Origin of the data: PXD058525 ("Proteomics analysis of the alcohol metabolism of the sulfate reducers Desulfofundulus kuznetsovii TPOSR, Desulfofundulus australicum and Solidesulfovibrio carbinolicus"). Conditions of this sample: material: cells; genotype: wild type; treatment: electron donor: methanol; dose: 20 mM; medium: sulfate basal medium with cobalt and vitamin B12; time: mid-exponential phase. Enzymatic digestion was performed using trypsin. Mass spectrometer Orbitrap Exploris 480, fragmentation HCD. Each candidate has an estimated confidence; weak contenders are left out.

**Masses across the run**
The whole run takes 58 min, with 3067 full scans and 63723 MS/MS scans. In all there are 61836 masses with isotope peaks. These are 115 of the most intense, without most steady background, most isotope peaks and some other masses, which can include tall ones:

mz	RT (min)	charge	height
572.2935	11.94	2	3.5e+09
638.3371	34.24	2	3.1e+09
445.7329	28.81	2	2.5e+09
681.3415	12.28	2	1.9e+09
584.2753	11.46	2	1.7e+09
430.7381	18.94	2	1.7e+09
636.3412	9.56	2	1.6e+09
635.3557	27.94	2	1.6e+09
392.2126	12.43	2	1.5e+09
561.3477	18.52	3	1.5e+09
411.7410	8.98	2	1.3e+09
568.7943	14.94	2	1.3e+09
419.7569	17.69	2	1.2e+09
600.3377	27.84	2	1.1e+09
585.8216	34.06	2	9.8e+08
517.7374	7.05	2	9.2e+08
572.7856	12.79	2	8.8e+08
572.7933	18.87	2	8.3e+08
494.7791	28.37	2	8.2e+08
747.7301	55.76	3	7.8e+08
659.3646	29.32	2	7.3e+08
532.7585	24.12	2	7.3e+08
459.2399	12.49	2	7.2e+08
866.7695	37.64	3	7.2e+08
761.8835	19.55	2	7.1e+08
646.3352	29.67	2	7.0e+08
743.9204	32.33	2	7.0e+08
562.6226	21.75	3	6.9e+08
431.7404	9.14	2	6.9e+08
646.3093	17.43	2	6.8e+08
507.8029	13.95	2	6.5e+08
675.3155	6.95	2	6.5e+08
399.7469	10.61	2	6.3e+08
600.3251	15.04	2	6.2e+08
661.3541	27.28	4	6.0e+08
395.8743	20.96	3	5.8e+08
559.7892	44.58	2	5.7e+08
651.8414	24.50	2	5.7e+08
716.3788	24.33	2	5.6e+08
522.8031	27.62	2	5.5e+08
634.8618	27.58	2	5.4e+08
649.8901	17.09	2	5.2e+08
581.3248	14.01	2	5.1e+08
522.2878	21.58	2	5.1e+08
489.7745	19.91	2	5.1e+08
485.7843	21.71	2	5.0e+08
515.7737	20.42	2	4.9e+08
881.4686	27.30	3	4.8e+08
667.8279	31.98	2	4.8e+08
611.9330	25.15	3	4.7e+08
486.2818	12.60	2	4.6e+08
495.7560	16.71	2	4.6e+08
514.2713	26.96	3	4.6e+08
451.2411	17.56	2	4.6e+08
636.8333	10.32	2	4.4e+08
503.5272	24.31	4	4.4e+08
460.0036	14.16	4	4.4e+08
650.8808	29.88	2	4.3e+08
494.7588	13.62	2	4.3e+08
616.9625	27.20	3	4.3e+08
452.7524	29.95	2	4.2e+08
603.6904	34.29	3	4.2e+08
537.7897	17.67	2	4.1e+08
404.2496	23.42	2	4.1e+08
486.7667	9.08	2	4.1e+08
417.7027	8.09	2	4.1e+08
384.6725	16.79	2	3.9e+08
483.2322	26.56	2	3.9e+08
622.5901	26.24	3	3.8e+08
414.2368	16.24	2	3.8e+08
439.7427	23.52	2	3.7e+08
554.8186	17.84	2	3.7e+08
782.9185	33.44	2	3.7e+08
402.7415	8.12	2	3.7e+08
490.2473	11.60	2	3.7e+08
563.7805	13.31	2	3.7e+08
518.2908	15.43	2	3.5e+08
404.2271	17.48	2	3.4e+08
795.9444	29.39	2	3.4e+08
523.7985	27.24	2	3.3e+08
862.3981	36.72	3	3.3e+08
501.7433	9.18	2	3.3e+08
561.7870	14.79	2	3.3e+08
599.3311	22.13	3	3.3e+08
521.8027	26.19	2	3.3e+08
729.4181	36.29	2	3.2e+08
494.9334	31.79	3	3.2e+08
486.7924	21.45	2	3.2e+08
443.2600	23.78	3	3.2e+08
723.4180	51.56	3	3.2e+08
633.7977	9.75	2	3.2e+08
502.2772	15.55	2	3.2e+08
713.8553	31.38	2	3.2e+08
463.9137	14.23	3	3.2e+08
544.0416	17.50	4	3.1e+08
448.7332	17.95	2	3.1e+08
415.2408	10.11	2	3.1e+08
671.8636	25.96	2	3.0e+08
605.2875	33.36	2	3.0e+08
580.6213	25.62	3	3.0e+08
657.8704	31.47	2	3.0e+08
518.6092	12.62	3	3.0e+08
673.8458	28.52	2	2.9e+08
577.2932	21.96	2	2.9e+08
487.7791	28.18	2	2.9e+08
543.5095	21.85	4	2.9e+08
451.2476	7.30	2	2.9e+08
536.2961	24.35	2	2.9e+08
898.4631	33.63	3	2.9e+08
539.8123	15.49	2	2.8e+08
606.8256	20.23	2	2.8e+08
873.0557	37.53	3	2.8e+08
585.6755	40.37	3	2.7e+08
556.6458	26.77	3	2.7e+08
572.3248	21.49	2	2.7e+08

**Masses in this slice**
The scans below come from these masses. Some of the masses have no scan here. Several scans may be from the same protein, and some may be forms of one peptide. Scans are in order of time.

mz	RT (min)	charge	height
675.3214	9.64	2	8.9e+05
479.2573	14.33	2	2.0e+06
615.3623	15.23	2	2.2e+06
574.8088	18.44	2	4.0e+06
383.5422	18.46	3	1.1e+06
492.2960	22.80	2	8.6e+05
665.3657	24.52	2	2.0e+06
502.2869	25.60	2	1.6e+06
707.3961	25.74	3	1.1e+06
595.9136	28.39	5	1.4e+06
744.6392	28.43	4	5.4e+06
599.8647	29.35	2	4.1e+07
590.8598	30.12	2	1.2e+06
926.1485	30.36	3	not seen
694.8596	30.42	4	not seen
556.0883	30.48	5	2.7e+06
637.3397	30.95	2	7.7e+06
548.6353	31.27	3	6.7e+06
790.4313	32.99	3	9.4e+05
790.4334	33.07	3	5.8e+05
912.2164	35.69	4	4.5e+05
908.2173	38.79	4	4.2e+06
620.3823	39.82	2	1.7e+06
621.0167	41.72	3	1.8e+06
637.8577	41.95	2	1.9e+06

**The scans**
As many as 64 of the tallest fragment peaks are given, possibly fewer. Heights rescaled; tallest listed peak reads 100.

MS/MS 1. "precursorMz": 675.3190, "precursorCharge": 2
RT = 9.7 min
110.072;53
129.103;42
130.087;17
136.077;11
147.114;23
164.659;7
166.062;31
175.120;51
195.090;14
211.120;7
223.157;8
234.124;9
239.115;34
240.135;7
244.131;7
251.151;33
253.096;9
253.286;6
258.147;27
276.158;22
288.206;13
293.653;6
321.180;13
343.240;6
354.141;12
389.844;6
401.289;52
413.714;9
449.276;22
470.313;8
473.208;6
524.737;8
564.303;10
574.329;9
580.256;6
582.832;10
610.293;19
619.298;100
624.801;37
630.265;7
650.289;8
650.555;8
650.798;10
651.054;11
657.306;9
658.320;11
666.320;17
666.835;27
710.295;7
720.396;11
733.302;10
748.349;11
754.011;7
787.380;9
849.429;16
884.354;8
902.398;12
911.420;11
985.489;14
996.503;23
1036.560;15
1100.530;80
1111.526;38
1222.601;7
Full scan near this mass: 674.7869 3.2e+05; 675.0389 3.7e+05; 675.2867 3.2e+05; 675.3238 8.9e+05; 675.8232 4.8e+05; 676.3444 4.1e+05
Explained peaks: none made
Sequences that fit: unassigned

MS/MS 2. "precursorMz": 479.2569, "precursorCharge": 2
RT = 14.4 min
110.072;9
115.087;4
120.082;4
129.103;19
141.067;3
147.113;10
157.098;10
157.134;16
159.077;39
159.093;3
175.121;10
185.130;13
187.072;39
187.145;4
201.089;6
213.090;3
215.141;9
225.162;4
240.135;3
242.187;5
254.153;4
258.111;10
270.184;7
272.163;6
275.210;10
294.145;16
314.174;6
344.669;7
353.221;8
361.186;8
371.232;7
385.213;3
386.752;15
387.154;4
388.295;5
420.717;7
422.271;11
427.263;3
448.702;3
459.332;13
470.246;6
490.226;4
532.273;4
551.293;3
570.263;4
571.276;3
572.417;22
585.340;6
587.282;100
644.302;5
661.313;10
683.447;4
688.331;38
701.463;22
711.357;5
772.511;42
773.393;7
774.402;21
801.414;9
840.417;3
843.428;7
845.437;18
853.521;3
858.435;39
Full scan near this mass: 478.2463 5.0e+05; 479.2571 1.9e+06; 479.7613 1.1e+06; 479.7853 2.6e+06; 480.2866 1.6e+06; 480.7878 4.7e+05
Explained peaks:
m/z 175.121: y1+
m/z 361.186: y3+
m/z 490.226: y4+
m/z 587.282: y5+
m/z 294.145: y5++
m/z 688.331: y6+
m/z 344.669: y6++
m/z 801.414: y7+
m/z 858.435: y8+
m/z 157.098: b2+
m/z 270.184: b3+
m/z 371.232: b4+
m/z 570.263: y5-NH3+
m/z 840.417: y8-H2O+
m/z 420.717: y8-H2O++
m/z 353.221: b4-H2O+
m/z 129.103: a2+
m/z 242.187: a3+
m/z 470.246: parent-H2O++
m/z 159.077: int. EG-CO
m/z 187.072: int. EG
m/z 187.145: int. LT-CO
m/z 215.141: int. LT
m/z 254.153: int. GLT-H2O
m/z 272.163: int. GLT
Sequences that fit:
1. VGLTPEGER (99%)
Protein: MarR family transcriptional regulator (C3Y92_13165, A0A4P6HNB4, Solidesulfovibrio carbinolicus)

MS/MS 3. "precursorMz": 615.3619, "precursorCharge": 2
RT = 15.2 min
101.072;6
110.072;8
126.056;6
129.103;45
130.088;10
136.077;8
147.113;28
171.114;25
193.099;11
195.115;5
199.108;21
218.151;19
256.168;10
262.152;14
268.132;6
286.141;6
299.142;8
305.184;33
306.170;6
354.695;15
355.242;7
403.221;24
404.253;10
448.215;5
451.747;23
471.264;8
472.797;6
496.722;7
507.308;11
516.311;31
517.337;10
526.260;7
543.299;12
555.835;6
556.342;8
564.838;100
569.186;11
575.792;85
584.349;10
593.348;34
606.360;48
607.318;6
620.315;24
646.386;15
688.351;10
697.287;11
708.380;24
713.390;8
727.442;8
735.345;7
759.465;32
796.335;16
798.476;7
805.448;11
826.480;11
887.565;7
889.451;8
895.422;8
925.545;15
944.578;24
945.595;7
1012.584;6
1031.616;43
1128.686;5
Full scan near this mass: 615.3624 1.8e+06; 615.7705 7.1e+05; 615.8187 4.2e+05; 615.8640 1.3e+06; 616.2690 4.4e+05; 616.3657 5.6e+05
Explained peaks:
m/z 147.113: y1+
m/z 218.151: y2+
m/z 305.184: y3+
m/z 404.253: y4+
m/z 517.337: y5+
m/z 646.386: y6+
m/z 759.465: y7+
m/z 887.565: y8+
m/z 944.578: y9+
m/z 472.797: y9++
m/z 1031.616: y10+
m/z 516.311: y10++
m/z 1128.686: y11+
m/z 564.838: y11++
m/z 199.108: b2+
m/z 286.141: b3+
m/z 471.264: b5+
m/z 584.349: b6+
m/z 713.390: b7+
m/z 826.480: b8+
m/z 925.545: b9+
m/z 1012.584: b10+
m/z 129.103: y1-H2O+
m/z 130.088: y1-NH3+
m/z 507.308: y10-H2O++
m/z 555.835: y11-H2O++
m/z 268.132: b3-H2O+
m/z 171.114: a2+
m/z 798.476: a8+
m/z 606.360: parent-H2O++
Sequences that fit:
1. TPSGKIEIVSAK (99%)
Protein: Thiosulfate reductase (C3Y92_16355, A0A4P6HN92, Solidesulfovibrio carbinolicus)

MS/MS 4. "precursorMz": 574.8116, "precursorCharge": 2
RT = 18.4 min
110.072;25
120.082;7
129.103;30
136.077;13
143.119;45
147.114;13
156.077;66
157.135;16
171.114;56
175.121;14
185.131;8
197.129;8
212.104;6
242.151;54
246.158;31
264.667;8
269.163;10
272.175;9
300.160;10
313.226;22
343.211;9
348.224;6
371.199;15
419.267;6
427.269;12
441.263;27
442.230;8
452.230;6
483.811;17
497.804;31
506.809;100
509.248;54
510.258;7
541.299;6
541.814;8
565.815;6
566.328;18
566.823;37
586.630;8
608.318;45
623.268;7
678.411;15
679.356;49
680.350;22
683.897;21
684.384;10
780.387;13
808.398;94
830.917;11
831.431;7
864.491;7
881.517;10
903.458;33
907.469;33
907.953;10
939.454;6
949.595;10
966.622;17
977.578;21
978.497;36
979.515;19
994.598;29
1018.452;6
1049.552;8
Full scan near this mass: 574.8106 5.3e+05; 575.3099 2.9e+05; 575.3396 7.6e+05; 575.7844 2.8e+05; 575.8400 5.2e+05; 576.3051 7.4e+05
Explained peaks:
m/z 175.121: y1+
m/z 452.230: y4+
m/z 509.248: y5+
m/z 608.318: y6+
m/z 679.356: y7+
m/z 808.398: y8+
m/z 907.469: y9+
m/z 978.497: y10+
m/z 1049.552: y11+
m/z 171.114: b2+
m/z 242.151: b3+
m/z 541.299: b6+
m/z 143.119: a2+
m/z 136.077: imm. Y
Sequences that fit:
1. VAAVEAVGGGYR (99%)
Protein: Membrane protein 6-pyruvoyl-tetrahydropterin synthase-related domain-containing protein (C3Y92_01345, A0A4P6HHX3, Solidesulfovibrio carbinolicus)

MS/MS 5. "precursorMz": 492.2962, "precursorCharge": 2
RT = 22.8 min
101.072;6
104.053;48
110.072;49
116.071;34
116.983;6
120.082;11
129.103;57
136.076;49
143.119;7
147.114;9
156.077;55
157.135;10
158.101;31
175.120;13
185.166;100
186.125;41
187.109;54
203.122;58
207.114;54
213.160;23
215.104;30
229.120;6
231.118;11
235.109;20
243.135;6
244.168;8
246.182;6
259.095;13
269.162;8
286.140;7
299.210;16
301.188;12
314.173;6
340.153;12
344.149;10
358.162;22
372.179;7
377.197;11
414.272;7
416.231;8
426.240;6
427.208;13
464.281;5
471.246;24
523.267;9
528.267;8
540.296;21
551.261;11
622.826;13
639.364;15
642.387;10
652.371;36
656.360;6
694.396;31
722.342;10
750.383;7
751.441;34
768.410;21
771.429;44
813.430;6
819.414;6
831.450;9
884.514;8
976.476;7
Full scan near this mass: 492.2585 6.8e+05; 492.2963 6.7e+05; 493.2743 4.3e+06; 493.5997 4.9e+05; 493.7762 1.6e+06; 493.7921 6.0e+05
Explained peaks:
m/z 116.071: y1+
m/z 244.168: y2+
m/z 301.188: y3+
m/z 414.272: y4+
m/z 642.387: y6+
m/z 771.429: y7+
m/z 884.514: y8+
m/z 213.160: b2+
m/z 471.246: b4+
m/z 185.166: a2+
m/z 299.210: int. LGK
m/z 340.153: int. EEV-H2O
m/z 358.162: int. EEV
m/z 372.179: int. IEE
Sequences that fit:
1. VIEEVLGKP (99%)
Protein: SGNH/GDSL hydrolase family protein (C3Y92_10605, A0A4P6HKH5, Solidesulfovibrio carbinolicus)

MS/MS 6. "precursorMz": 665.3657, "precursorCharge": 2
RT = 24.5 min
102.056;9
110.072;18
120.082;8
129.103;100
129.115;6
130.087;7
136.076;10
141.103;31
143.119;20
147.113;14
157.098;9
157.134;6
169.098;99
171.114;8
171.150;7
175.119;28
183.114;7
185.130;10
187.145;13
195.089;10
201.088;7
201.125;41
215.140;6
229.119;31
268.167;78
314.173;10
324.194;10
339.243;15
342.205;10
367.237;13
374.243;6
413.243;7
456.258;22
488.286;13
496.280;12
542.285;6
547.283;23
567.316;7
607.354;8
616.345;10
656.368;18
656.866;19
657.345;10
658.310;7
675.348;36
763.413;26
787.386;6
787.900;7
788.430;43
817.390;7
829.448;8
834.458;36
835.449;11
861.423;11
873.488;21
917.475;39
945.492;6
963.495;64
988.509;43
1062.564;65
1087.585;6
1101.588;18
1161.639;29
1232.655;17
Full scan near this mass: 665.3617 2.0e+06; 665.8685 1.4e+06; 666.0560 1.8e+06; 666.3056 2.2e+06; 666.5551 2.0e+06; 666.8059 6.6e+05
Explained peaks:
m/z 175.119: y1+
m/z 547.283: y5+
m/z 675.348: y6+
m/z 788.430: y7+
m/z 917.475: y8+
m/z 988.509: y9+
m/z 1101.588: y10+
m/z 229.119: b2+
m/z 342.205: b3+
m/z 413.243: b4+
m/z 542.285: b5+
m/z 658.310: y6-NH3+
m/z 324.194: b3-H2O+
m/z 102.056: a1+
m/z 201.125: a2+
m/z 314.173: int. LAE
m/z 129.115: imm. R
Sequences that fit:
1. EVLAEIQGSEVR (90%)
Protein: 4Fe-4S dicluster domain-containing protein (SAMN02745219_00970, A0A1M6DMA9, Desulfofundulus thermosubterraneus)

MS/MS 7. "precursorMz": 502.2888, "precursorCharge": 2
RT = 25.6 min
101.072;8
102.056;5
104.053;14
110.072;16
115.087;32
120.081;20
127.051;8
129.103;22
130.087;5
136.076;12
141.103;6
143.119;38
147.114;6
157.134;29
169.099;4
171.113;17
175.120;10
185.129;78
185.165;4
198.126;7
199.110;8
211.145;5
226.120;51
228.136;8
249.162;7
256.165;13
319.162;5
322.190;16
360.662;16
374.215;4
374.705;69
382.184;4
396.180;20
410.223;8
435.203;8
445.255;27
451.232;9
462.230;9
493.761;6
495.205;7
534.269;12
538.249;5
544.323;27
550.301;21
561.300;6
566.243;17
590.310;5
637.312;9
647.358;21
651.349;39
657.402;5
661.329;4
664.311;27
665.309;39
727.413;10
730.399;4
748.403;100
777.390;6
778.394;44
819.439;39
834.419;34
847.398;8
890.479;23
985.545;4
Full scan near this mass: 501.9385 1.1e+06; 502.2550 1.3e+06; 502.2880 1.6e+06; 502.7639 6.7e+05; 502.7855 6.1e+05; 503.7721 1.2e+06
Explained peaks:
m/z 175.120: y1+
m/z 322.190: y2+
m/z 451.232: y3+
m/z 550.301: y4+
m/z 651.349: y5+
m/z 748.403: y6+
m/z 374.705: y6++
m/z 819.439: y7+
m/z 410.223: y7++
m/z 890.479: y8+
m/z 185.129: b2+
m/z 256.165: b3+
m/z 157.134: a2+
m/z 141.103: int. AP-CO
m/z 169.099: int. AP
m/z 171.113: int. PT-CO
m/z 199.110: int. PT
m/z 102.056: imm. E
m/z 120.081: imm. F
Sequences that fit:
1. LAAPTVEFR (90%)
Protein: Membrane protein 6-pyruvoyl-tetrahydropterin synthase-related domain-containing protein (C3Y92_01345, A0A4P6HHX3, Solidesulfovibrio carbinolicus)

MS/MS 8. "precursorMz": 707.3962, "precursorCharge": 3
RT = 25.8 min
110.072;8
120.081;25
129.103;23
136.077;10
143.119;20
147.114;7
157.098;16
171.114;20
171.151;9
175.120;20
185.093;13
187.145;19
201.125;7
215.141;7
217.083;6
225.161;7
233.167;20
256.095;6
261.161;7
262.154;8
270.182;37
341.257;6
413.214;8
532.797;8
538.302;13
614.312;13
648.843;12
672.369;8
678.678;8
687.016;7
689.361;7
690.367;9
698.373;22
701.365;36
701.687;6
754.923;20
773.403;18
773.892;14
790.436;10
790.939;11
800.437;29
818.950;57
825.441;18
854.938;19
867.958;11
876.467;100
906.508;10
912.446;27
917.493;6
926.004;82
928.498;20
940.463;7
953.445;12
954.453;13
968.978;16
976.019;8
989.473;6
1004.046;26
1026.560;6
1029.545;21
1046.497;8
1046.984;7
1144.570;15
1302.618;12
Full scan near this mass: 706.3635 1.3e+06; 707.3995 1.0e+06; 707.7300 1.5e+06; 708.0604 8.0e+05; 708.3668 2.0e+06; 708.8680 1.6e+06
Explained peaks:
m/z 175.120: y1+
m/z 825.441: y8+
m/z 940.463: y9+
m/z 648.843: y12++
m/z 698.373: y13++
m/z 754.923: y14++
m/z 790.436: y15++
m/z 818.950: y16++
m/z 876.467: y17++
m/z 926.004: y18++
m/z 1004.046: y20++
m/z 171.114: b2+
m/z 270.182: b3+
m/z 867.958: y17-NH3++
m/z 917.493: y18-NH3++
m/z 143.119: a2+
m/z 129.103: int. GV-CO
m/z 157.098: int. GV
m/z 201.125: int. VT
m/z 110.072: imm. H
m/z 790.939: y15++ isotope
Sequences that fit:
1. LGVVDGALVTVRN(deam)GSHAGQIR (98%)
Protein: Thiosulfate reductase (C3Y92_16355, A0A4P6HN92, Solidesulfovibrio carbinolicus)

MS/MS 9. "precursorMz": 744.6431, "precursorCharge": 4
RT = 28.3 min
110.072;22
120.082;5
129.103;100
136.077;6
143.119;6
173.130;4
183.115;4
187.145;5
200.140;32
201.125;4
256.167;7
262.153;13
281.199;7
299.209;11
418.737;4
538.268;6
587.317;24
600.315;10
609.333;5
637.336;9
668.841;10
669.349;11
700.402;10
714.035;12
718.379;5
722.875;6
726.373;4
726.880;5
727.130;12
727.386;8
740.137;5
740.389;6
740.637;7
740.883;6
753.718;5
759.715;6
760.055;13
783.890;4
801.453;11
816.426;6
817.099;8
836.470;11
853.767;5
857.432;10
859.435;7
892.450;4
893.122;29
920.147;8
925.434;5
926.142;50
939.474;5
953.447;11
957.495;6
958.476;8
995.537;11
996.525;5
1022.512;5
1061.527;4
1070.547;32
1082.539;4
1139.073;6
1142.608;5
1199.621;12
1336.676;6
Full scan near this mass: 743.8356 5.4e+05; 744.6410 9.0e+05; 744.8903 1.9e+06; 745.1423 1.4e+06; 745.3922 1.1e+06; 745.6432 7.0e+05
Explained peaks:
m/z 262.153: y2+
m/z 587.317: y5+
m/z 700.402: y6+
m/z 801.453: y7+
m/z 995.537: y9+
m/z 1142.608: y10+
m/z 1199.621: y11+
m/z 600.315: y11++
m/z 1336.676: y12+
m/z 668.841: y12++
m/z 718.379: y13++
m/z 783.890: y14++
m/z 857.432: y15++
m/z 957.495: y17++
m/z 1070.547: y19++
m/z 714.035: y19+++
m/z 1139.073: y20++
m/z 759.715: y20+++
m/z 816.426: y22+++
m/z 859.435: y23+++
m/z 893.122: y24+++
m/z 926.142: y25+++
m/z 726.880: y26++++
m/z 200.140: b2+
m/z 299.209: b3+
m/z 836.470: b8+
m/z 418.737: b8++
m/z 1061.527: y19-H2O++
m/z 183.115: b2-NH3+
m/z 281.199: b3-H2O+
m/z 740.137: parent-H2O++++
m/z 740.389: parent-NH3++++
m/z 173.130: int. VT-CO
m/z 201.125: int. VT
m/z 110.072: imm. H
m/z 120.082: imm. F
m/z 727.130: y26++++ isotope
m/z 727.386: y26++++ 2nd isotope
m/z 740.637: parent-NH3++++ isotope
m/z 740.883: parent-NH3++++ 2nd isotope
m/z 760.055: y20+++ isotope
Sequences that fit:
1. AKVTEGIHPETVFMVHGFGHTLPVESR (99%)
Protein: Thiosulfate reductase (C3Y92_16355, A0A4P6HN92, Solidesulfovibrio carbinolicus)

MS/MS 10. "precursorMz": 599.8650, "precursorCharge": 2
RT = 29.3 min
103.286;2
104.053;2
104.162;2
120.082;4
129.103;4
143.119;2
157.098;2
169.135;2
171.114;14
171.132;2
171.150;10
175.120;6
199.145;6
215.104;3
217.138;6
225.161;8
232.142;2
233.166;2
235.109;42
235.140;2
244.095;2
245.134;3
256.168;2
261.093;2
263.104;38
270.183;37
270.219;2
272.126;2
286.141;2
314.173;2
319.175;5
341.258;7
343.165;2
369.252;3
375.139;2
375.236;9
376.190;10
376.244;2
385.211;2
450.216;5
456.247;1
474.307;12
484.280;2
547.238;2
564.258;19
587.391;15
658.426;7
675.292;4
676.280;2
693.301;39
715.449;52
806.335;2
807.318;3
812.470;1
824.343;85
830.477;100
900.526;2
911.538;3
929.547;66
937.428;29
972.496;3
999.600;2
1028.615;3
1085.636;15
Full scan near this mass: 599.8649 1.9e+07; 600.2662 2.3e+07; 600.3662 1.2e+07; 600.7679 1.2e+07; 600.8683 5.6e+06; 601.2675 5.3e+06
Against scan 8, this peptide measures about 921.45 Da lighter. Shared peaks include scan 8's b2+, b3+ and y1+.
Explained peaks:
m/z 175.120: y1+
m/z 375.236: y3+
m/z 474.307: y4+
m/z 587.391: y5+
m/z 658.426: y6+
m/z 715.449: y7+
m/z 830.477: y8+
m/z 929.547: y9+
m/z 1028.615: y10+
m/z 1085.636: y11+
m/z 171.114: b2+
m/z 270.183: b3+
m/z 369.252: b4+
m/z 484.280: b5+
m/z 812.470: y8-H2O+
m/z 911.538: y9-H2O+
m/z 143.119: a2+
m/z 341.258: a4+
m/z 129.103: int. GV-CO
m/z 157.098: int. GV
m/z 171.150: int. VV-CO
m/z 199.145: int. VV
m/z 215.104: int. VD
m/z 244.095: int. DGA
m/z 256.168: int. GVV
m/z 272.126: int. VDG
m/z 314.173: int. VVD
m/z 343.165: int. VDGA
Sequences that fit:
1. LGVVDGALVTVR (99%)
Protein: Thiosulfate reductase (C3Y92_16355, A0A4P6HN92, Solidesulfovibrio carbinolicus)
Looks chimeric with: DFIMENMSGR [z=2] - y2+ 232.142, b2+ 263.104, y3+ 319.175, b3+ 376.190, y4+ 450.216, y5+ 564.258, y6+ 693.301, y7+ 824.343, y8+ 937.428

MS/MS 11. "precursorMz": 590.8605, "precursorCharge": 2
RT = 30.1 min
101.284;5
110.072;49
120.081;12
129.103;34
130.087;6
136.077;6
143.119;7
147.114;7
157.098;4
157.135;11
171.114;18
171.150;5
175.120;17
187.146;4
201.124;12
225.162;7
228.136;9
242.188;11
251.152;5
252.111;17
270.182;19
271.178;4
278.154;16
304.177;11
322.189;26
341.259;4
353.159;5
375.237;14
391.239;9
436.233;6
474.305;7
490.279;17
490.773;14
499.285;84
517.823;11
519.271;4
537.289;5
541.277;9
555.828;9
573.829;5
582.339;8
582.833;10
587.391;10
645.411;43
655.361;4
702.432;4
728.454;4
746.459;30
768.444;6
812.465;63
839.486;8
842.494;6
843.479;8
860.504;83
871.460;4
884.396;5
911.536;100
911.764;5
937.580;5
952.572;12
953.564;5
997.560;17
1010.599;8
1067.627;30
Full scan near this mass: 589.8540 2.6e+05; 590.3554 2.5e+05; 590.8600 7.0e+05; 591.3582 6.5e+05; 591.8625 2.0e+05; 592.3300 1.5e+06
Relative to scan 10, this peptide measures about 18.01 Da lighter. Shared peaks include that scan's b2+, b3+, y1+, y3+, y4+ and y5+. Moved by the same mass: that scan's y8+ to 812.465, y9+ to 911.536, y10+ to 1010.599, y11+ to 1067.627.
Explained peaks:
m/z 175.120: y1+
m/z 375.237: y3+
m/z 474.305: y4+
m/z 587.391: y5+
m/z 812.465: y8+
m/z 911.536: y9+
m/z 1010.599: y10+
m/z 1067.627: y11+
m/z 171.114: b2+
m/z 270.182: b3+
m/z 143.119: a2+
m/z 242.188: a3+
m/z 582.339: parent-NH3++
Sequences that fit:
1. LGVVD(-h2o)GALVTVR (85%)
2. something unlisted (15%)
Protein: Thiosulfate reductase (C3Y92_16355, A0A4P6HN92, Solidesulfovibrio carbinolicus)

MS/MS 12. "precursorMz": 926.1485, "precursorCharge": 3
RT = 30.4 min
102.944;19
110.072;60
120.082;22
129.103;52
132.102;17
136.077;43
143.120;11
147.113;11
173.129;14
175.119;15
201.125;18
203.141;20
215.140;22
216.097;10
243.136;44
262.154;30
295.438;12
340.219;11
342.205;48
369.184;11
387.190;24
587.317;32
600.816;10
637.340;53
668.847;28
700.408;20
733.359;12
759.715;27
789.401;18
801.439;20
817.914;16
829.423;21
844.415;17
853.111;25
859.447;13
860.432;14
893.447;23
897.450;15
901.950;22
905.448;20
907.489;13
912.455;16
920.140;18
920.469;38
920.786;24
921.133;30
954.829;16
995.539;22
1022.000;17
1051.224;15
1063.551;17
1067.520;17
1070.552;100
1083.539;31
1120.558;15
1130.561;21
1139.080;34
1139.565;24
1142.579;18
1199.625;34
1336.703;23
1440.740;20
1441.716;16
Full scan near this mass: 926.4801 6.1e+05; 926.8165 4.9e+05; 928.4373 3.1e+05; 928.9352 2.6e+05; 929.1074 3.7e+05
Against scan 9, this peptide measures about 199.12 Da lighter. Shared peaks include that scan's y6+, y7+, y9+, y11+, y12+, y12++, y19++ and y20++. Shifted by that mass: scan 9's b8+ to 637.340 (b6+ here).
Explained peaks:
m/z 175.119: y1+
m/z 262.154: y2+
m/z 587.317: y5+
m/z 700.408: y6+
m/z 801.439: y7+
m/z 995.539: y9+
m/z 1142.579: y10+
m/z 1199.625: y11+
m/z 1336.703: y12+
m/z 668.847: y12++
m/z 1022.000: y18++
m/z 1070.552: y19++
m/z 1139.080: y20++
m/z 201.125: b2+
m/z 387.190: b4+
m/z 637.340: b6+
m/z 1063.551: b10+
m/z 1440.740: b13+
m/z 789.401: b14++
m/z 817.914: b15++
m/z 1130.561: y20-NH3++
m/z 369.184: b4-H2O+
m/z 173.129: a2+
m/z 920.140: parent-H2O+++
m/z 920.469: parent-NH3+++
m/z 215.140: int. TL
m/z 110.072: imm. H
m/z 120.082: imm. F
Sequences that fit:
1. VTEGIHPETVFMVHGFGHTLPVESR (90%)
Protein: Thiosulfate reductase (C3Y92_16355, A0A4P6HN92, Solidesulfovibrio carbinolicus)

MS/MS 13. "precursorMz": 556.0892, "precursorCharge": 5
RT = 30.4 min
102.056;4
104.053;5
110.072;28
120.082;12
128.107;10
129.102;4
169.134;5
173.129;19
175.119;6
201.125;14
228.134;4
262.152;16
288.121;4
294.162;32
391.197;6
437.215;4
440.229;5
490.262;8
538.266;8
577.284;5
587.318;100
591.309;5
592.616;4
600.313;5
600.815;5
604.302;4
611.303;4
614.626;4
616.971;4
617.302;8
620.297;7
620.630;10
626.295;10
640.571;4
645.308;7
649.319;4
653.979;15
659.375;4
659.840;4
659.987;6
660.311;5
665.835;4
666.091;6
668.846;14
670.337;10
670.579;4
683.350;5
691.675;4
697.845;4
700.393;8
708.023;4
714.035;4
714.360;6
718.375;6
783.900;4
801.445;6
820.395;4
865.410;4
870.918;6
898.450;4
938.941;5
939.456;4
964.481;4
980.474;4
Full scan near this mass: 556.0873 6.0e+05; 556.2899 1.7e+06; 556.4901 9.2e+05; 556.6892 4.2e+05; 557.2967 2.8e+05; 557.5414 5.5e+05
Same neutral mass as scan 12, at another charge and at about the same time. Shared peaks include that scan's b2+, y1+, y2+, y5+, y6+, y7+ and y12++.
Explained peaks:
m/z 175.119: y1+
m/z 262.152: y2+
m/z 391.197: y3+
m/z 490.262: y4+
m/z 587.318: y5+
m/z 294.162: y5++
m/z 700.393: y6+
m/z 801.445: y7+
m/z 600.313: y11++
m/z 668.846: y12++
m/z 718.375: y13++
m/z 783.900: y14++
m/z 714.035: y19+++
m/z 201.125: b2+
m/z 964.481: b9+
m/z 591.309: y11-H2O++
m/z 659.840: y12-H2O++
m/z 898.450: y16-NH3++
m/z 173.129: a2+
m/z 288.121: int. TEG
m/z 437.215: int. EGIH
m/z 102.056: imm. E
m/z 104.053: imm. M
m/z 110.072: imm. H
m/z 120.082: imm. F
m/z 600.815: y11++ isotope
Sequences that fit:
1. VTEGIHPETVFMVHGFGHTLPVESR (99%)
Protein: Thiosulfate reductase (C3Y92_16355, A0A4P6HN92, Solidesulfovibrio carbinolicus)

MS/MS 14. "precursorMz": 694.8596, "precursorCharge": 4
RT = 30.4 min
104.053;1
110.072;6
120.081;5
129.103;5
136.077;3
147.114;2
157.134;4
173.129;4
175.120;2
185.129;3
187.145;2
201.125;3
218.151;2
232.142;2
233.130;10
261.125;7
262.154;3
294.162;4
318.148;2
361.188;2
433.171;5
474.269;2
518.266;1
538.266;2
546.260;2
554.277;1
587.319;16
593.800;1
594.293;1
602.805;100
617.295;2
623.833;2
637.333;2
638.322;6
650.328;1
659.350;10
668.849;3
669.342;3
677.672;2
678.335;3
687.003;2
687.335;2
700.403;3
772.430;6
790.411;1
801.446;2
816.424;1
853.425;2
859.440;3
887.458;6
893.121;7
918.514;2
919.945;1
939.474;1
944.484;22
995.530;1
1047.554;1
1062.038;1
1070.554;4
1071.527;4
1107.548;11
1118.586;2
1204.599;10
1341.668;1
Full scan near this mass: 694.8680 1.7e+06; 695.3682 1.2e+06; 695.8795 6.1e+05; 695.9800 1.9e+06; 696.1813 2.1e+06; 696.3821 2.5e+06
The same neutral mass as scan 13, at another charge and at about the same time. Recurring here: that scan's b2+, y1+, y2+, y5+, y5++, y6+, y7+ and y12++.
Explained peaks:
m/z 175.120: y1+
m/z 262.154: y2+
m/z 587.319: y5+
m/z 294.162: y5++
m/z 700.403: y6+
m/z 801.446: y7+
m/z 995.530: y9+
m/z 668.849: y12++
m/z 1070.554: y19++
m/z 816.424: y22+++
m/z 859.440: y23+++
m/z 893.121: y24+++
m/z 201.125: b2+
m/z 637.333: b6+
m/z 1341.668: b12+
m/z 919.945: b17++
m/z 1062.038: y19-NH3++
m/z 173.129: a2+
m/z 104.053: imm. M
m/z 110.072: imm. H
m/z 120.081: imm. F
Sequences that fit:
1. VTEGIHPETVFMVHGFGHTLPVESR (99%)
Protein: Thiosulfate reductase (C3Y92_16355, A0A4P6HN92, Solidesulfovibrio carbinolicus)

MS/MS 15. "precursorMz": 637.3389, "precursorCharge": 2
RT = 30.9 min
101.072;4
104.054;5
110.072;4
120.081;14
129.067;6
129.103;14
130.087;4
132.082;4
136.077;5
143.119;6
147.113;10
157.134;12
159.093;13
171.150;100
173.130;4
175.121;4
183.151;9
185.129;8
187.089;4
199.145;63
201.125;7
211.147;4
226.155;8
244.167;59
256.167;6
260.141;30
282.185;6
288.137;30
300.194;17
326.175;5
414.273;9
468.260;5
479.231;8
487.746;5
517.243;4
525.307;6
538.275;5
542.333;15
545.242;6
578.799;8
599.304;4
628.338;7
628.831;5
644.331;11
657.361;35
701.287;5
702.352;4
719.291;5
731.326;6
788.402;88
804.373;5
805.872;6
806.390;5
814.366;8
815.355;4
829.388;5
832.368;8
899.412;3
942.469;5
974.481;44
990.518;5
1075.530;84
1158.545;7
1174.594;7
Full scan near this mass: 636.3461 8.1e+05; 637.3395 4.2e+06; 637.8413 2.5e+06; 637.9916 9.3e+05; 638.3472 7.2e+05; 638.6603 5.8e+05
Explained peaks:
m/z 147.113: y1+
m/z 244.167: y2+
m/z 414.273: y4+
m/z 542.333: y5+
m/z 657.361: y6+
m/z 788.402: y7+
m/z 974.481: y8+
m/z 487.746: y8++
m/z 1075.530: y9+
m/z 1174.594: y10+
m/z 199.145: b2+
m/z 300.194: b3+
m/z 129.103: y1-H2O+
m/z 130.087: y1-NH3+
m/z 226.155: y2-H2O+
m/z 525.307: y5-NH3+
m/z 479.231: y8-NH3++
m/z 578.799: y10-H2O++
m/z 282.185: b3-H2O+
m/z 468.260: b4-H2O+
m/z 599.304: b5-H2O+
m/z 899.412: b8-H2O+
m/z 171.150: a2+
m/z 628.338: parent-H2O++
m/z 173.130: int. VT-CO
m/z 183.151: int. LP-CO
m/z 201.125: int. VT
m/z 211.147: int. LP
m/z 260.141: int. TW-CO
m/z 288.137: int. TW
m/z 101.072: imm. Q
m/z 104.054: imm. M
m/z 159.093: imm. W
Sequences that fit:
1. VVTWMDQGLPK (99%)
Protein: ABC transporter (C3Y92_00105, A0A4P6HWS4, Solidesulfovibrio carbinolicus)
Looks chimeric with: ALAAQEGISELTEEHWK [z=3] - b2+ 185.129, b3+ 256.167, y6+ 829.388, y7+ 942.469, y9+ 1158.545

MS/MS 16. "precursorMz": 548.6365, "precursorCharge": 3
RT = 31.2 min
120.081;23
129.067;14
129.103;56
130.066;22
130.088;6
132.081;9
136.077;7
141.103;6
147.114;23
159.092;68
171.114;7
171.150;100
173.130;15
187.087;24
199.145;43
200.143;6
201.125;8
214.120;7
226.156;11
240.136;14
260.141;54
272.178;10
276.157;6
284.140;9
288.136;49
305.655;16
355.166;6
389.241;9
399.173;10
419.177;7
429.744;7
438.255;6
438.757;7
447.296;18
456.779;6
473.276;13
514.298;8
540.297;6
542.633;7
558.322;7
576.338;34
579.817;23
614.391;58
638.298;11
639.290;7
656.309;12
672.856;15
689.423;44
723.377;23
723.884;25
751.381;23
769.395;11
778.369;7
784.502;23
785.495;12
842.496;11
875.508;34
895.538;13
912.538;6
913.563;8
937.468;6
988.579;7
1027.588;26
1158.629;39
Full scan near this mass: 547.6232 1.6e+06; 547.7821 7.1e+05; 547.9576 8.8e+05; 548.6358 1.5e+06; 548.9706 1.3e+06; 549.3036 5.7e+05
Relative to scan 15, this peptide measures about 370.22 Da heavier. Recurring here: that scan's b2+ and y1+. Moved by the same mass, divided by the ion's charge: that scan's y2+ to 614.391 (y5+ here), y4+ to 784.502 (y7+ here), y6+ to 1027.588 (y9+ here), y7+ to 1158.629 (y10+ here), y8++ to 672.856 (y11++ here).
Explained peaks:
m/z 147.114: y1+
m/z 276.157: y2+
m/z 389.241: y3+
m/z 614.391: y5+
m/z 784.502: y7+
m/z 456.779: y8++
m/z 1027.588: y9+
m/z 514.298: y9++
m/z 1158.629: y10+
m/z 579.817: y10++
m/z 672.856: y11++
m/z 723.377: y12++
m/z 199.145: b2+
m/z 129.103: y1-H2O+
m/z 130.088: y1-NH3+
m/z 895.538: y8-NH3+
m/z 171.150: a2+
m/z 542.633: parent-H2O+++
m/z 171.114: int. GL
m/z 173.130: int. VT-CO
m/z 201.125: int. VT
m/z 226.156: int. PK
m/z 260.141: int. TW-CO
m/z 288.136: int. TW
m/z 419.177: int. TWM
m/z 159.092: imm. W
m/z 723.884: y12++ isotope
Sequences that fit:
1. VVTWMDQGLPKLEK (99%)
Protein: ABC transporter (C3Y92_00105, A0A4P6HWS4, Solidesulfovibrio carbinolicus)

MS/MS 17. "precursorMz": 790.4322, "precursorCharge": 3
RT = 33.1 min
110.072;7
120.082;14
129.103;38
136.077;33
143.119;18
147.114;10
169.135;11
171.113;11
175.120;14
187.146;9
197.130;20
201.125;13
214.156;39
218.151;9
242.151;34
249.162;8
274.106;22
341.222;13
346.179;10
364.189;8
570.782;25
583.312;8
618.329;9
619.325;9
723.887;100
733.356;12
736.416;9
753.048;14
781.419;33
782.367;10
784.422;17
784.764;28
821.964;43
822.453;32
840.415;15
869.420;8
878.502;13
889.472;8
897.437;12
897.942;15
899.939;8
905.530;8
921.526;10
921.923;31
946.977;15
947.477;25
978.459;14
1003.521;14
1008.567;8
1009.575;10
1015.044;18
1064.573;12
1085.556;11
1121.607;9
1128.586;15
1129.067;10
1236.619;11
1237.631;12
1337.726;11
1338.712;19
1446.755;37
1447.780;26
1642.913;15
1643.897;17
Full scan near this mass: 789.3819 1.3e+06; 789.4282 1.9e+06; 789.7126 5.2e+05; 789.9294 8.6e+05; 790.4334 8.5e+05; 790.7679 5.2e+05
Explained peaks:
m/z 175.120: y1+
m/z 736.416: y6+
m/z 921.526: y8+
m/z 1121.607: y10+
m/z 1236.619: y11+
m/z 1446.755: y13+
m/z 723.887: y13++
m/z 1642.913: y15+
m/z 821.964: y15++
m/z 878.502: y16++
m/z 1015.044: y19++
m/z 1064.573: y20++
m/z 242.151: b2+
m/z 341.222: b3+
m/z 905.530: b9-H2O+
m/z 214.156: a2+
m/z 784.422: parent-H2O+++
m/z 784.764: parent-NH3+++
m/z 274.106: int. SGE
m/z 136.077: imm. Y
m/z 1237.631: y11+ isotope
Sequences that fit:
1. QLVSGEIPVPIDAEGKEVGYLR (90%)
Protein: SGNH/GDSL hydrolase family protein (C3Y92_10605, A0A4P6HKH5, Solidesulfovibrio carbinolicus)

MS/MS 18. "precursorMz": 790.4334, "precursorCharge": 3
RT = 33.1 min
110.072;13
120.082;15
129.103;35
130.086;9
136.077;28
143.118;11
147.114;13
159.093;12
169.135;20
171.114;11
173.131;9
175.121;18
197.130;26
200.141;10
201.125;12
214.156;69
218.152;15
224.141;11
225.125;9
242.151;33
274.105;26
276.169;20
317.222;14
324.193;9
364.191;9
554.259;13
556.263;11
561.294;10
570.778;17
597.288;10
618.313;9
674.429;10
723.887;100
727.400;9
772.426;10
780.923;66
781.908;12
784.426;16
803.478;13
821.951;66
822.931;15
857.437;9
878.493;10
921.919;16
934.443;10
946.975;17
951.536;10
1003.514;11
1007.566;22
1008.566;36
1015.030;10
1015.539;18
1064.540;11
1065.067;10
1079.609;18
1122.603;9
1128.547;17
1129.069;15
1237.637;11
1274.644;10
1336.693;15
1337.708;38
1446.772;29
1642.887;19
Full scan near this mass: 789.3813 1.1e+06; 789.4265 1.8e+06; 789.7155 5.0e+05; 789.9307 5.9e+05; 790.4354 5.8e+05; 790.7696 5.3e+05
The same precursor as scan 17 and at about the same time. Shared peaks include scan 17's b2+, y1+, y13+, y13++, y15+, y15++, y16++ and y19++.
Explained peaks:
m/z 175.121: y1+
m/z 561.294: y10++
m/z 1446.772: y13+
m/z 723.887: y13++
m/z 1642.887: y15+
m/z 821.951: y15++
m/z 878.493: y16++
m/z 1015.030: y19++
m/z 242.151: b2+
m/z 727.400: b7+
m/z 224.141: b2-H2O+
m/z 225.125: b2-NH3+
m/z 324.193: b3-NH3+
m/z 597.288: b6-NH3+
m/z 214.156: a2+
m/z 784.426: parent-H2O+++
m/z 274.105: int. SGE
m/z 136.077: imm. Y
m/z 1015.539: y19++ isotope
Sequences that fit:
1. QLVSGEIPVPIDAEGKEVGYLR (90%)
Protein: SGNH/GDSL hydrolase family protein (C3Y92_10605, A0A4P6HKH5, Solidesulfovibrio carbinolicus)

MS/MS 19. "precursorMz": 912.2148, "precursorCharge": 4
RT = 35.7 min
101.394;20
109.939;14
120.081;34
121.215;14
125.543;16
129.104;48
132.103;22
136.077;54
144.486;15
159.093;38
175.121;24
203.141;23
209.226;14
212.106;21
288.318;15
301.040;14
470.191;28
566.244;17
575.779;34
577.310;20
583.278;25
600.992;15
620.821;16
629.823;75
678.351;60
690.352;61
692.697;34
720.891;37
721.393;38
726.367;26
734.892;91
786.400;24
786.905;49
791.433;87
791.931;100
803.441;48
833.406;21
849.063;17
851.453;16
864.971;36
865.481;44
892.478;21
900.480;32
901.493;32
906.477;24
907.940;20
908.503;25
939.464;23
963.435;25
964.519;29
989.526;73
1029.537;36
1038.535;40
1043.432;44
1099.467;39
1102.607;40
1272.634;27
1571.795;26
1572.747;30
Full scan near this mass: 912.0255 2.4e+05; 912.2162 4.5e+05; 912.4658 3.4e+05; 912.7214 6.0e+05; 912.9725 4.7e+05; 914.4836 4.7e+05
Explained peaks:
m/z 690.352: y7+
m/z 803.441: y8+
m/z 989.526: y9+
m/z 1102.607: y10+
m/z 1571.795: y14+
m/z 786.400: y14++
m/z 629.823: b12++
m/z 678.351: b13++
m/z 734.892: b14++
m/z 791.433: b15++
m/z 864.971: b16++
m/z 900.480: b17++
m/z 964.519: b18++
m/z 1272.634: b23++
m/z 620.821: b12-H2O++
m/z 726.367: b14-NH3++
m/z 1029.537: b19-NH3++
m/z 129.104: a2+
m/z 907.940: parent-NH3++++
m/z 212.106: int. NP
m/z 470.191: int. PENE
m/z 583.278: int. PENEL
m/z 120.081: imm. F
m/z 159.093: imm. W
m/z 791.931: b15++ isotope
Sequences that fit:
1. VGLHTQGHTVNNPLLFAQM(ox)PENELWINSAEAAK (90%)
Protein: Thiosulfate reductase (C3Y92_16355, A0A4P6HN92, Solidesulfovibrio carbinolicus)

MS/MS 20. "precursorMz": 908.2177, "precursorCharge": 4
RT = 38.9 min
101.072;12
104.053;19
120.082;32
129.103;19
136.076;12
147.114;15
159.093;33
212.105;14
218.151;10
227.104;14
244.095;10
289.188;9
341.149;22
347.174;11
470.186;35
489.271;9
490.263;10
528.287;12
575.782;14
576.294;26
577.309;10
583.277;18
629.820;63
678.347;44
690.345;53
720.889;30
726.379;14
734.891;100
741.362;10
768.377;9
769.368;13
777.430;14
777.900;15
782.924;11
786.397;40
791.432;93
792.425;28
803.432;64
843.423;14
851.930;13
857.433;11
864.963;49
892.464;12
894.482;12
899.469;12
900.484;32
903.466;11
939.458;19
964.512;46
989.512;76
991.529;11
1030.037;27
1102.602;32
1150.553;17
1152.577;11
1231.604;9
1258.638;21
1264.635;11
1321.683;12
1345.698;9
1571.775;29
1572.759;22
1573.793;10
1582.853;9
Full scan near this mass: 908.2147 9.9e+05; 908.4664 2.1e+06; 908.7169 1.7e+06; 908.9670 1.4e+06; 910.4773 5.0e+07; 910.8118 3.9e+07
Compared with scan 19, this peptide measures about 15.99 Da lighter. Recurring here: scan 19's b17++, b18++, y7+, y8+, y9+, y10+, y14+ and y14++. Shifted by that mass, divided by the ion's charge: that scan's b23++ to 1264.635.
Explained peaks:
m/z 147.114: y1+
m/z 218.151: y2+
m/z 289.188: y3+
m/z 489.271: y5+
m/z 576.294: y6+
m/z 690.345: y7+
m/z 803.432: y8+
m/z 989.512: y9+
m/z 1102.602: y10+
m/z 1345.698: y12+
m/z 1571.775: y14+
m/z 786.397: y14++
m/z 1258.638: b12+
m/z 629.820: b12++
m/z 678.347: b13++
m/z 734.891: b14++
m/z 490.263: b14+++
m/z 791.432: b15++
m/z 864.963: b16++
m/z 900.484: b17++
m/z 964.512: b18++
m/z 1030.037: b19++
m/z 1264.635: b23++
m/z 843.423: b23+++
m/z 726.379: b14-NH3++
m/z 782.924: b15-NH3++
m/z 129.103: a2+
m/z 212.105: int. NP
m/z 227.104: int. PE
m/z 244.095: int. EN
m/z 341.149: int. PEN
m/z 347.174: int. FAQ
m/z 583.277: int. PENEL
m/z 101.072: imm. Q
m/z 104.053: imm. M
m/z 120.082: imm. F
m/z 159.093: imm. W
Sequences that fit:
1. VGLHTQGHTVNNPLLFAQMPENELWINSAEAAK (99%)
Protein: Thiosulfate reductase (C3Y92_16355, A0A4P6HN92, Solidesulfovibrio carbinolicus)

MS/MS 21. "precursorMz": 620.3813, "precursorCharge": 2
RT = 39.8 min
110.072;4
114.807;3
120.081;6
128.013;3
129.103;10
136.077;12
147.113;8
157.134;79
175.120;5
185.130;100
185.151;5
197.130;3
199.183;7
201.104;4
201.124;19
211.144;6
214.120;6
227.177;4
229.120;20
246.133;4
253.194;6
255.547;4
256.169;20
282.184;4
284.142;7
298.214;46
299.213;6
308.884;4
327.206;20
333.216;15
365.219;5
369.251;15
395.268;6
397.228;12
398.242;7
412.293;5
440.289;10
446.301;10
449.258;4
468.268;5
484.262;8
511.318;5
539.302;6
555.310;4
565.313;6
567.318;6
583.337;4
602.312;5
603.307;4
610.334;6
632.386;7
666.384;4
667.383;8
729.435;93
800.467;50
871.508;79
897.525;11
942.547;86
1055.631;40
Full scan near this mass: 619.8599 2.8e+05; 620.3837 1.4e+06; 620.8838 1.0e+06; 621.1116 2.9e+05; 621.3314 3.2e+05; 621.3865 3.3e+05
Explained peaks:
m/z 147.113: y1+
m/z 333.216: y3+
m/z 446.301: y4+
m/z 632.386: y5+
m/z 729.435: y6+
m/z 365.219: y6++
m/z 800.467: y7+
m/z 871.508: y8+
m/z 942.547: y9+
m/z 1055.631: y10+
m/z 185.130: b2+
m/z 298.214: b3+
m/z 369.251: b4+
m/z 440.289: b5+
m/z 129.103: y1-H2O+
m/z 157.134: a2+
m/z 412.293: a5+
m/z 199.183: int. LL-CO
m/z 201.124: int. LS
m/z 214.120: int. AAA
m/z 227.177: int. LL
m/z 256.169: int. LAA
m/z 284.142: int. PW
m/z 327.206: int. LAAA
m/z 397.228: int. PWL
m/z 484.262: int. PWLS
Sequences that fit:
1. ALLAAAPWLSVK (99%)
Protein: SGNH/GDSL hydrolase family protein (C3Y92_10605, A0A4P6HKH5, Solidesulfovibrio carbinolicus)

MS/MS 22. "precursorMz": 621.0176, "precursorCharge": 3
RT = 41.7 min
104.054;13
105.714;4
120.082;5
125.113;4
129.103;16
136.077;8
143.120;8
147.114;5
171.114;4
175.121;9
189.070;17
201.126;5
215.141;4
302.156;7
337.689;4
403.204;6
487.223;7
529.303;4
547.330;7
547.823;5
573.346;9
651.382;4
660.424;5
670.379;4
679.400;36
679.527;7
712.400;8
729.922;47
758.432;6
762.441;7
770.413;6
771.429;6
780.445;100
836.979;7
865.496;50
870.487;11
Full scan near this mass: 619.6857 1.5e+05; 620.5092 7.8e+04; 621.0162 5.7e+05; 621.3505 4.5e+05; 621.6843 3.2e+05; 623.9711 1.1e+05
Explained peaks:
m/z 175.121: y1+
m/z 573.346: y4+
m/z 679.400: y12++
m/z 729.922: y13++
m/z 780.445: y14++
m/z 836.979: y15++
m/z 865.496: y16++
m/z 189.070: b2+
m/z 302.156: b3+
m/z 403.204: b4+
m/z 770.413: y6-NH3+
m/z 143.120: int. GI-CO
m/z 171.114: int. GI
m/z 201.126: int. SL
m/z 215.141: int. IT
m/z 104.054: imm. M
Sequences that fit:
1. MGITTGSLTVLVDRLER (90%)
Protein: MarR family transcriptional regulator (C3Y92_13165, A0A4P6HNB4, Solidesulfovibrio carbinolicus)

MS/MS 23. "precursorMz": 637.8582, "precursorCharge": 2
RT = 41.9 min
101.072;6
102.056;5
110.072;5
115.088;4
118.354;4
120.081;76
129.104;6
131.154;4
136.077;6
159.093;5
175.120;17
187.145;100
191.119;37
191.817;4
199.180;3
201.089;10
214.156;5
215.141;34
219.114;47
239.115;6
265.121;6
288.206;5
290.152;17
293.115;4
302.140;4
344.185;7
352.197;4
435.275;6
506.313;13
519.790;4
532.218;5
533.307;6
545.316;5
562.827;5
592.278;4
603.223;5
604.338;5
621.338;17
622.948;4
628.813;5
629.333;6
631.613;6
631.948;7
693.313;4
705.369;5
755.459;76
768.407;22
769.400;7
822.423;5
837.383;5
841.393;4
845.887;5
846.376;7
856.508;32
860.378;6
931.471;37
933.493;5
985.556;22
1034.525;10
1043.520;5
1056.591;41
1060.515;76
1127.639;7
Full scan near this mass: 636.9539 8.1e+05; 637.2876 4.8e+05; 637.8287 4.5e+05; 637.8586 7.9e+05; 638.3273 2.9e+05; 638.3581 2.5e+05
Explained peaks:
m/z 175.120: y1+
m/z 288.206: y2+
m/z 545.316: y4+
m/z 755.459: y6+
m/z 856.508: y7+
m/z 985.556: y8+
m/z 1056.591: y9+
m/z 1127.639: y10+
m/z 219.114: b2+
m/z 290.152: b3+
m/z 519.790: y9-H2O++
m/z 191.119: a2+
m/z 629.333: parent-NH3++
m/z 201.089: int. AE
m/z 102.056: imm. E
m/z 120.081: imm. F
m/z 159.093: imm. W
Sequences that fit:
1. FAAETPLAWLR (90%)
Protein: Uncharacterized protein (C3Y92_03175, A0A4P6HHP2, Solidesulfovibrio carbinolicus)
Looks chimeric with: TIEYFDAFLR [z=2] - b2+ 215.141, b3+ 344.185, y3+ 435.275, y4+ 506.313, y5+ 621.338, y6+ 768.407, y7+ 931.471, y8+ 1060.515

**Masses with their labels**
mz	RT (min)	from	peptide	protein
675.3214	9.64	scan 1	unknown	-
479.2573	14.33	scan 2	VGLTPEGER	MarR family transcriptional regulator (A0A4P6HNB4)
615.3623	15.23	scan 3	TPSGKIEIVSAK	Thiosulfate reductase (A0A4P6HN92)
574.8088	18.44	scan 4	VAAVEAVGGGYR	Membrane protein 6-pyruvoyl-tetrahydropterin synthase-related domain-containing protein (A0A4P6HHX3)
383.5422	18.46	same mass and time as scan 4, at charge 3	VAAVEAVGGGYR	Membrane protein 6-pyruvoyl-tetrahydropterin synthase-related domain-containing protein (A0A4P6HHX3)
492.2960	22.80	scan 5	VIEEVLGKP	SGNH/GDSL hydrolase family protein (A0A4P6HKH5)
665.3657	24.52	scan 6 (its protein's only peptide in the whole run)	EVLAEIQGSEVR	4Fe-4S dicluster domain-containing protein (A0A1M6DMA9) (rests on one peptide)
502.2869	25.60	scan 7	LAAPTVEFR	Membrane protein 6-pyruvoyl-tetrahydropterin synthase-related domain-containing protein (A0A4P6HHX3)
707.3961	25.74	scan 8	LGVVDGALVTVRN(deam)GSHAGQIR	Thiosulfate reductase (A0A4P6HN92)
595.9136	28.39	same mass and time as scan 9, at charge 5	AKVTEGIHPETVFMVHGFGHTLPVESR	Thiosulfate reductase (A0A4P6HN92)
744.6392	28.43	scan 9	AKVTEGIHPETVFMVHGFGHTLPVESR	Thiosulfate reductase (A0A4P6HN92)
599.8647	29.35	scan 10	LGVVDGALVTVR	Thiosulfate reductase (A0A4P6HN92)
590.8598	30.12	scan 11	LGVVD(-h2o)GALVTVR	Thiosulfate reductase (A0A4P6HN92)
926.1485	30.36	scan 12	VTEGIHPETVFMVHGFGHTLPVESR	Thiosulfate reductase (A0A4P6HN92)
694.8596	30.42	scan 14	VTEGIHPETVFMVHGFGHTLPVESR	Thiosulfate reductase (A0A4P6HN92)
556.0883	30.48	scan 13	VTEGIHPETVFMVHGFGHTLPVESR	Thiosulfate reductase (A0A4P6HN92)
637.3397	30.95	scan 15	VVTWMDQGLPK	ABC transporter (A0A4P6HWS4)
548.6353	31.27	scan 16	VVTWMDQGLPKLEK	ABC transporter (A0A4P6HWS4)
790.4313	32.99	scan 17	QLVSGEIPVPIDAEGKEVGYLR	SGNH/GDSL hydrolase family protein (A0A4P6HKH5)
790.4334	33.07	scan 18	QLVSGEIPVPIDAEGKEVGYLR	SGNH/GDSL hydrolase family protein (A0A4P6HKH5)
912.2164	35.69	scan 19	VGLHTQGHTVNNPLLFAQM(ox)PENELWINSAEAAK	Thiosulfate reductase (A0A4P6HN92)
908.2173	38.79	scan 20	VGLHTQGHTVNNPLLFAQMPENELWINSAEAAK	Thiosulfate reductase (A0A4P6HN92)
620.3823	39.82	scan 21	ALLAAAPWLSVK	SGNH/GDSL hydrolase family protein (A0A4P6HKH5)
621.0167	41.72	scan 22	MGITTGSLTVLVDRLER	MarR family transcriptional regulator (A0A4P6HNB4)
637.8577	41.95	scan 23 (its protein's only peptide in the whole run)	FAAETPLAWLR	Uncharacterized protein (A0A4P6HHP2) (rests on one peptide)

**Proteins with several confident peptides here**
- Scans 2 and 22: 2 peptides of MarR family transcriptional regulator (C3Y92_13165, A0A4P6HNB4, Solidesulfovibrio carbinolicus). These scans cover residues 56-72 and 90-98 of its 137 residues.
- Scans 3, 8, 9, 10, 11, 12, 13, 14, 19 and 20: 6 peptides of Thiosulfate reductase (C3Y92_16355, A0A4P6HN92, Solidesulfovibrio carbinolicus). These scans cover residues 536-547 and 577-657 of its 695 residues.
- Scans 4 and 7: 2 peptides of Membrane protein 6-pyruvoyl-tetrahydropterin synthase-related domain-containing protein (C3Y92_01345, A0A4P6HHX3, Solidesulfovibrio carbinolicus). These scans cover residues 611-622 and 690-698 of its 960 residues.
- Scans 5, 17, 18 and 21: 3 peptides of SGNH/GDSL hydrolase family protein (C3Y92_10605, A0A4P6HKH5, Solidesulfovibrio carbinolicus). These scans cover residues 208-229, 364-375 and 417-425 of its 425 residues.
- Scans 15 and 16: 2 peptides of ABC transporter (C3Y92_00105, A0A4P6HWS4, Solidesulfovibrio carbinolicus). These scans cover residues 193-206 of its 211 residues.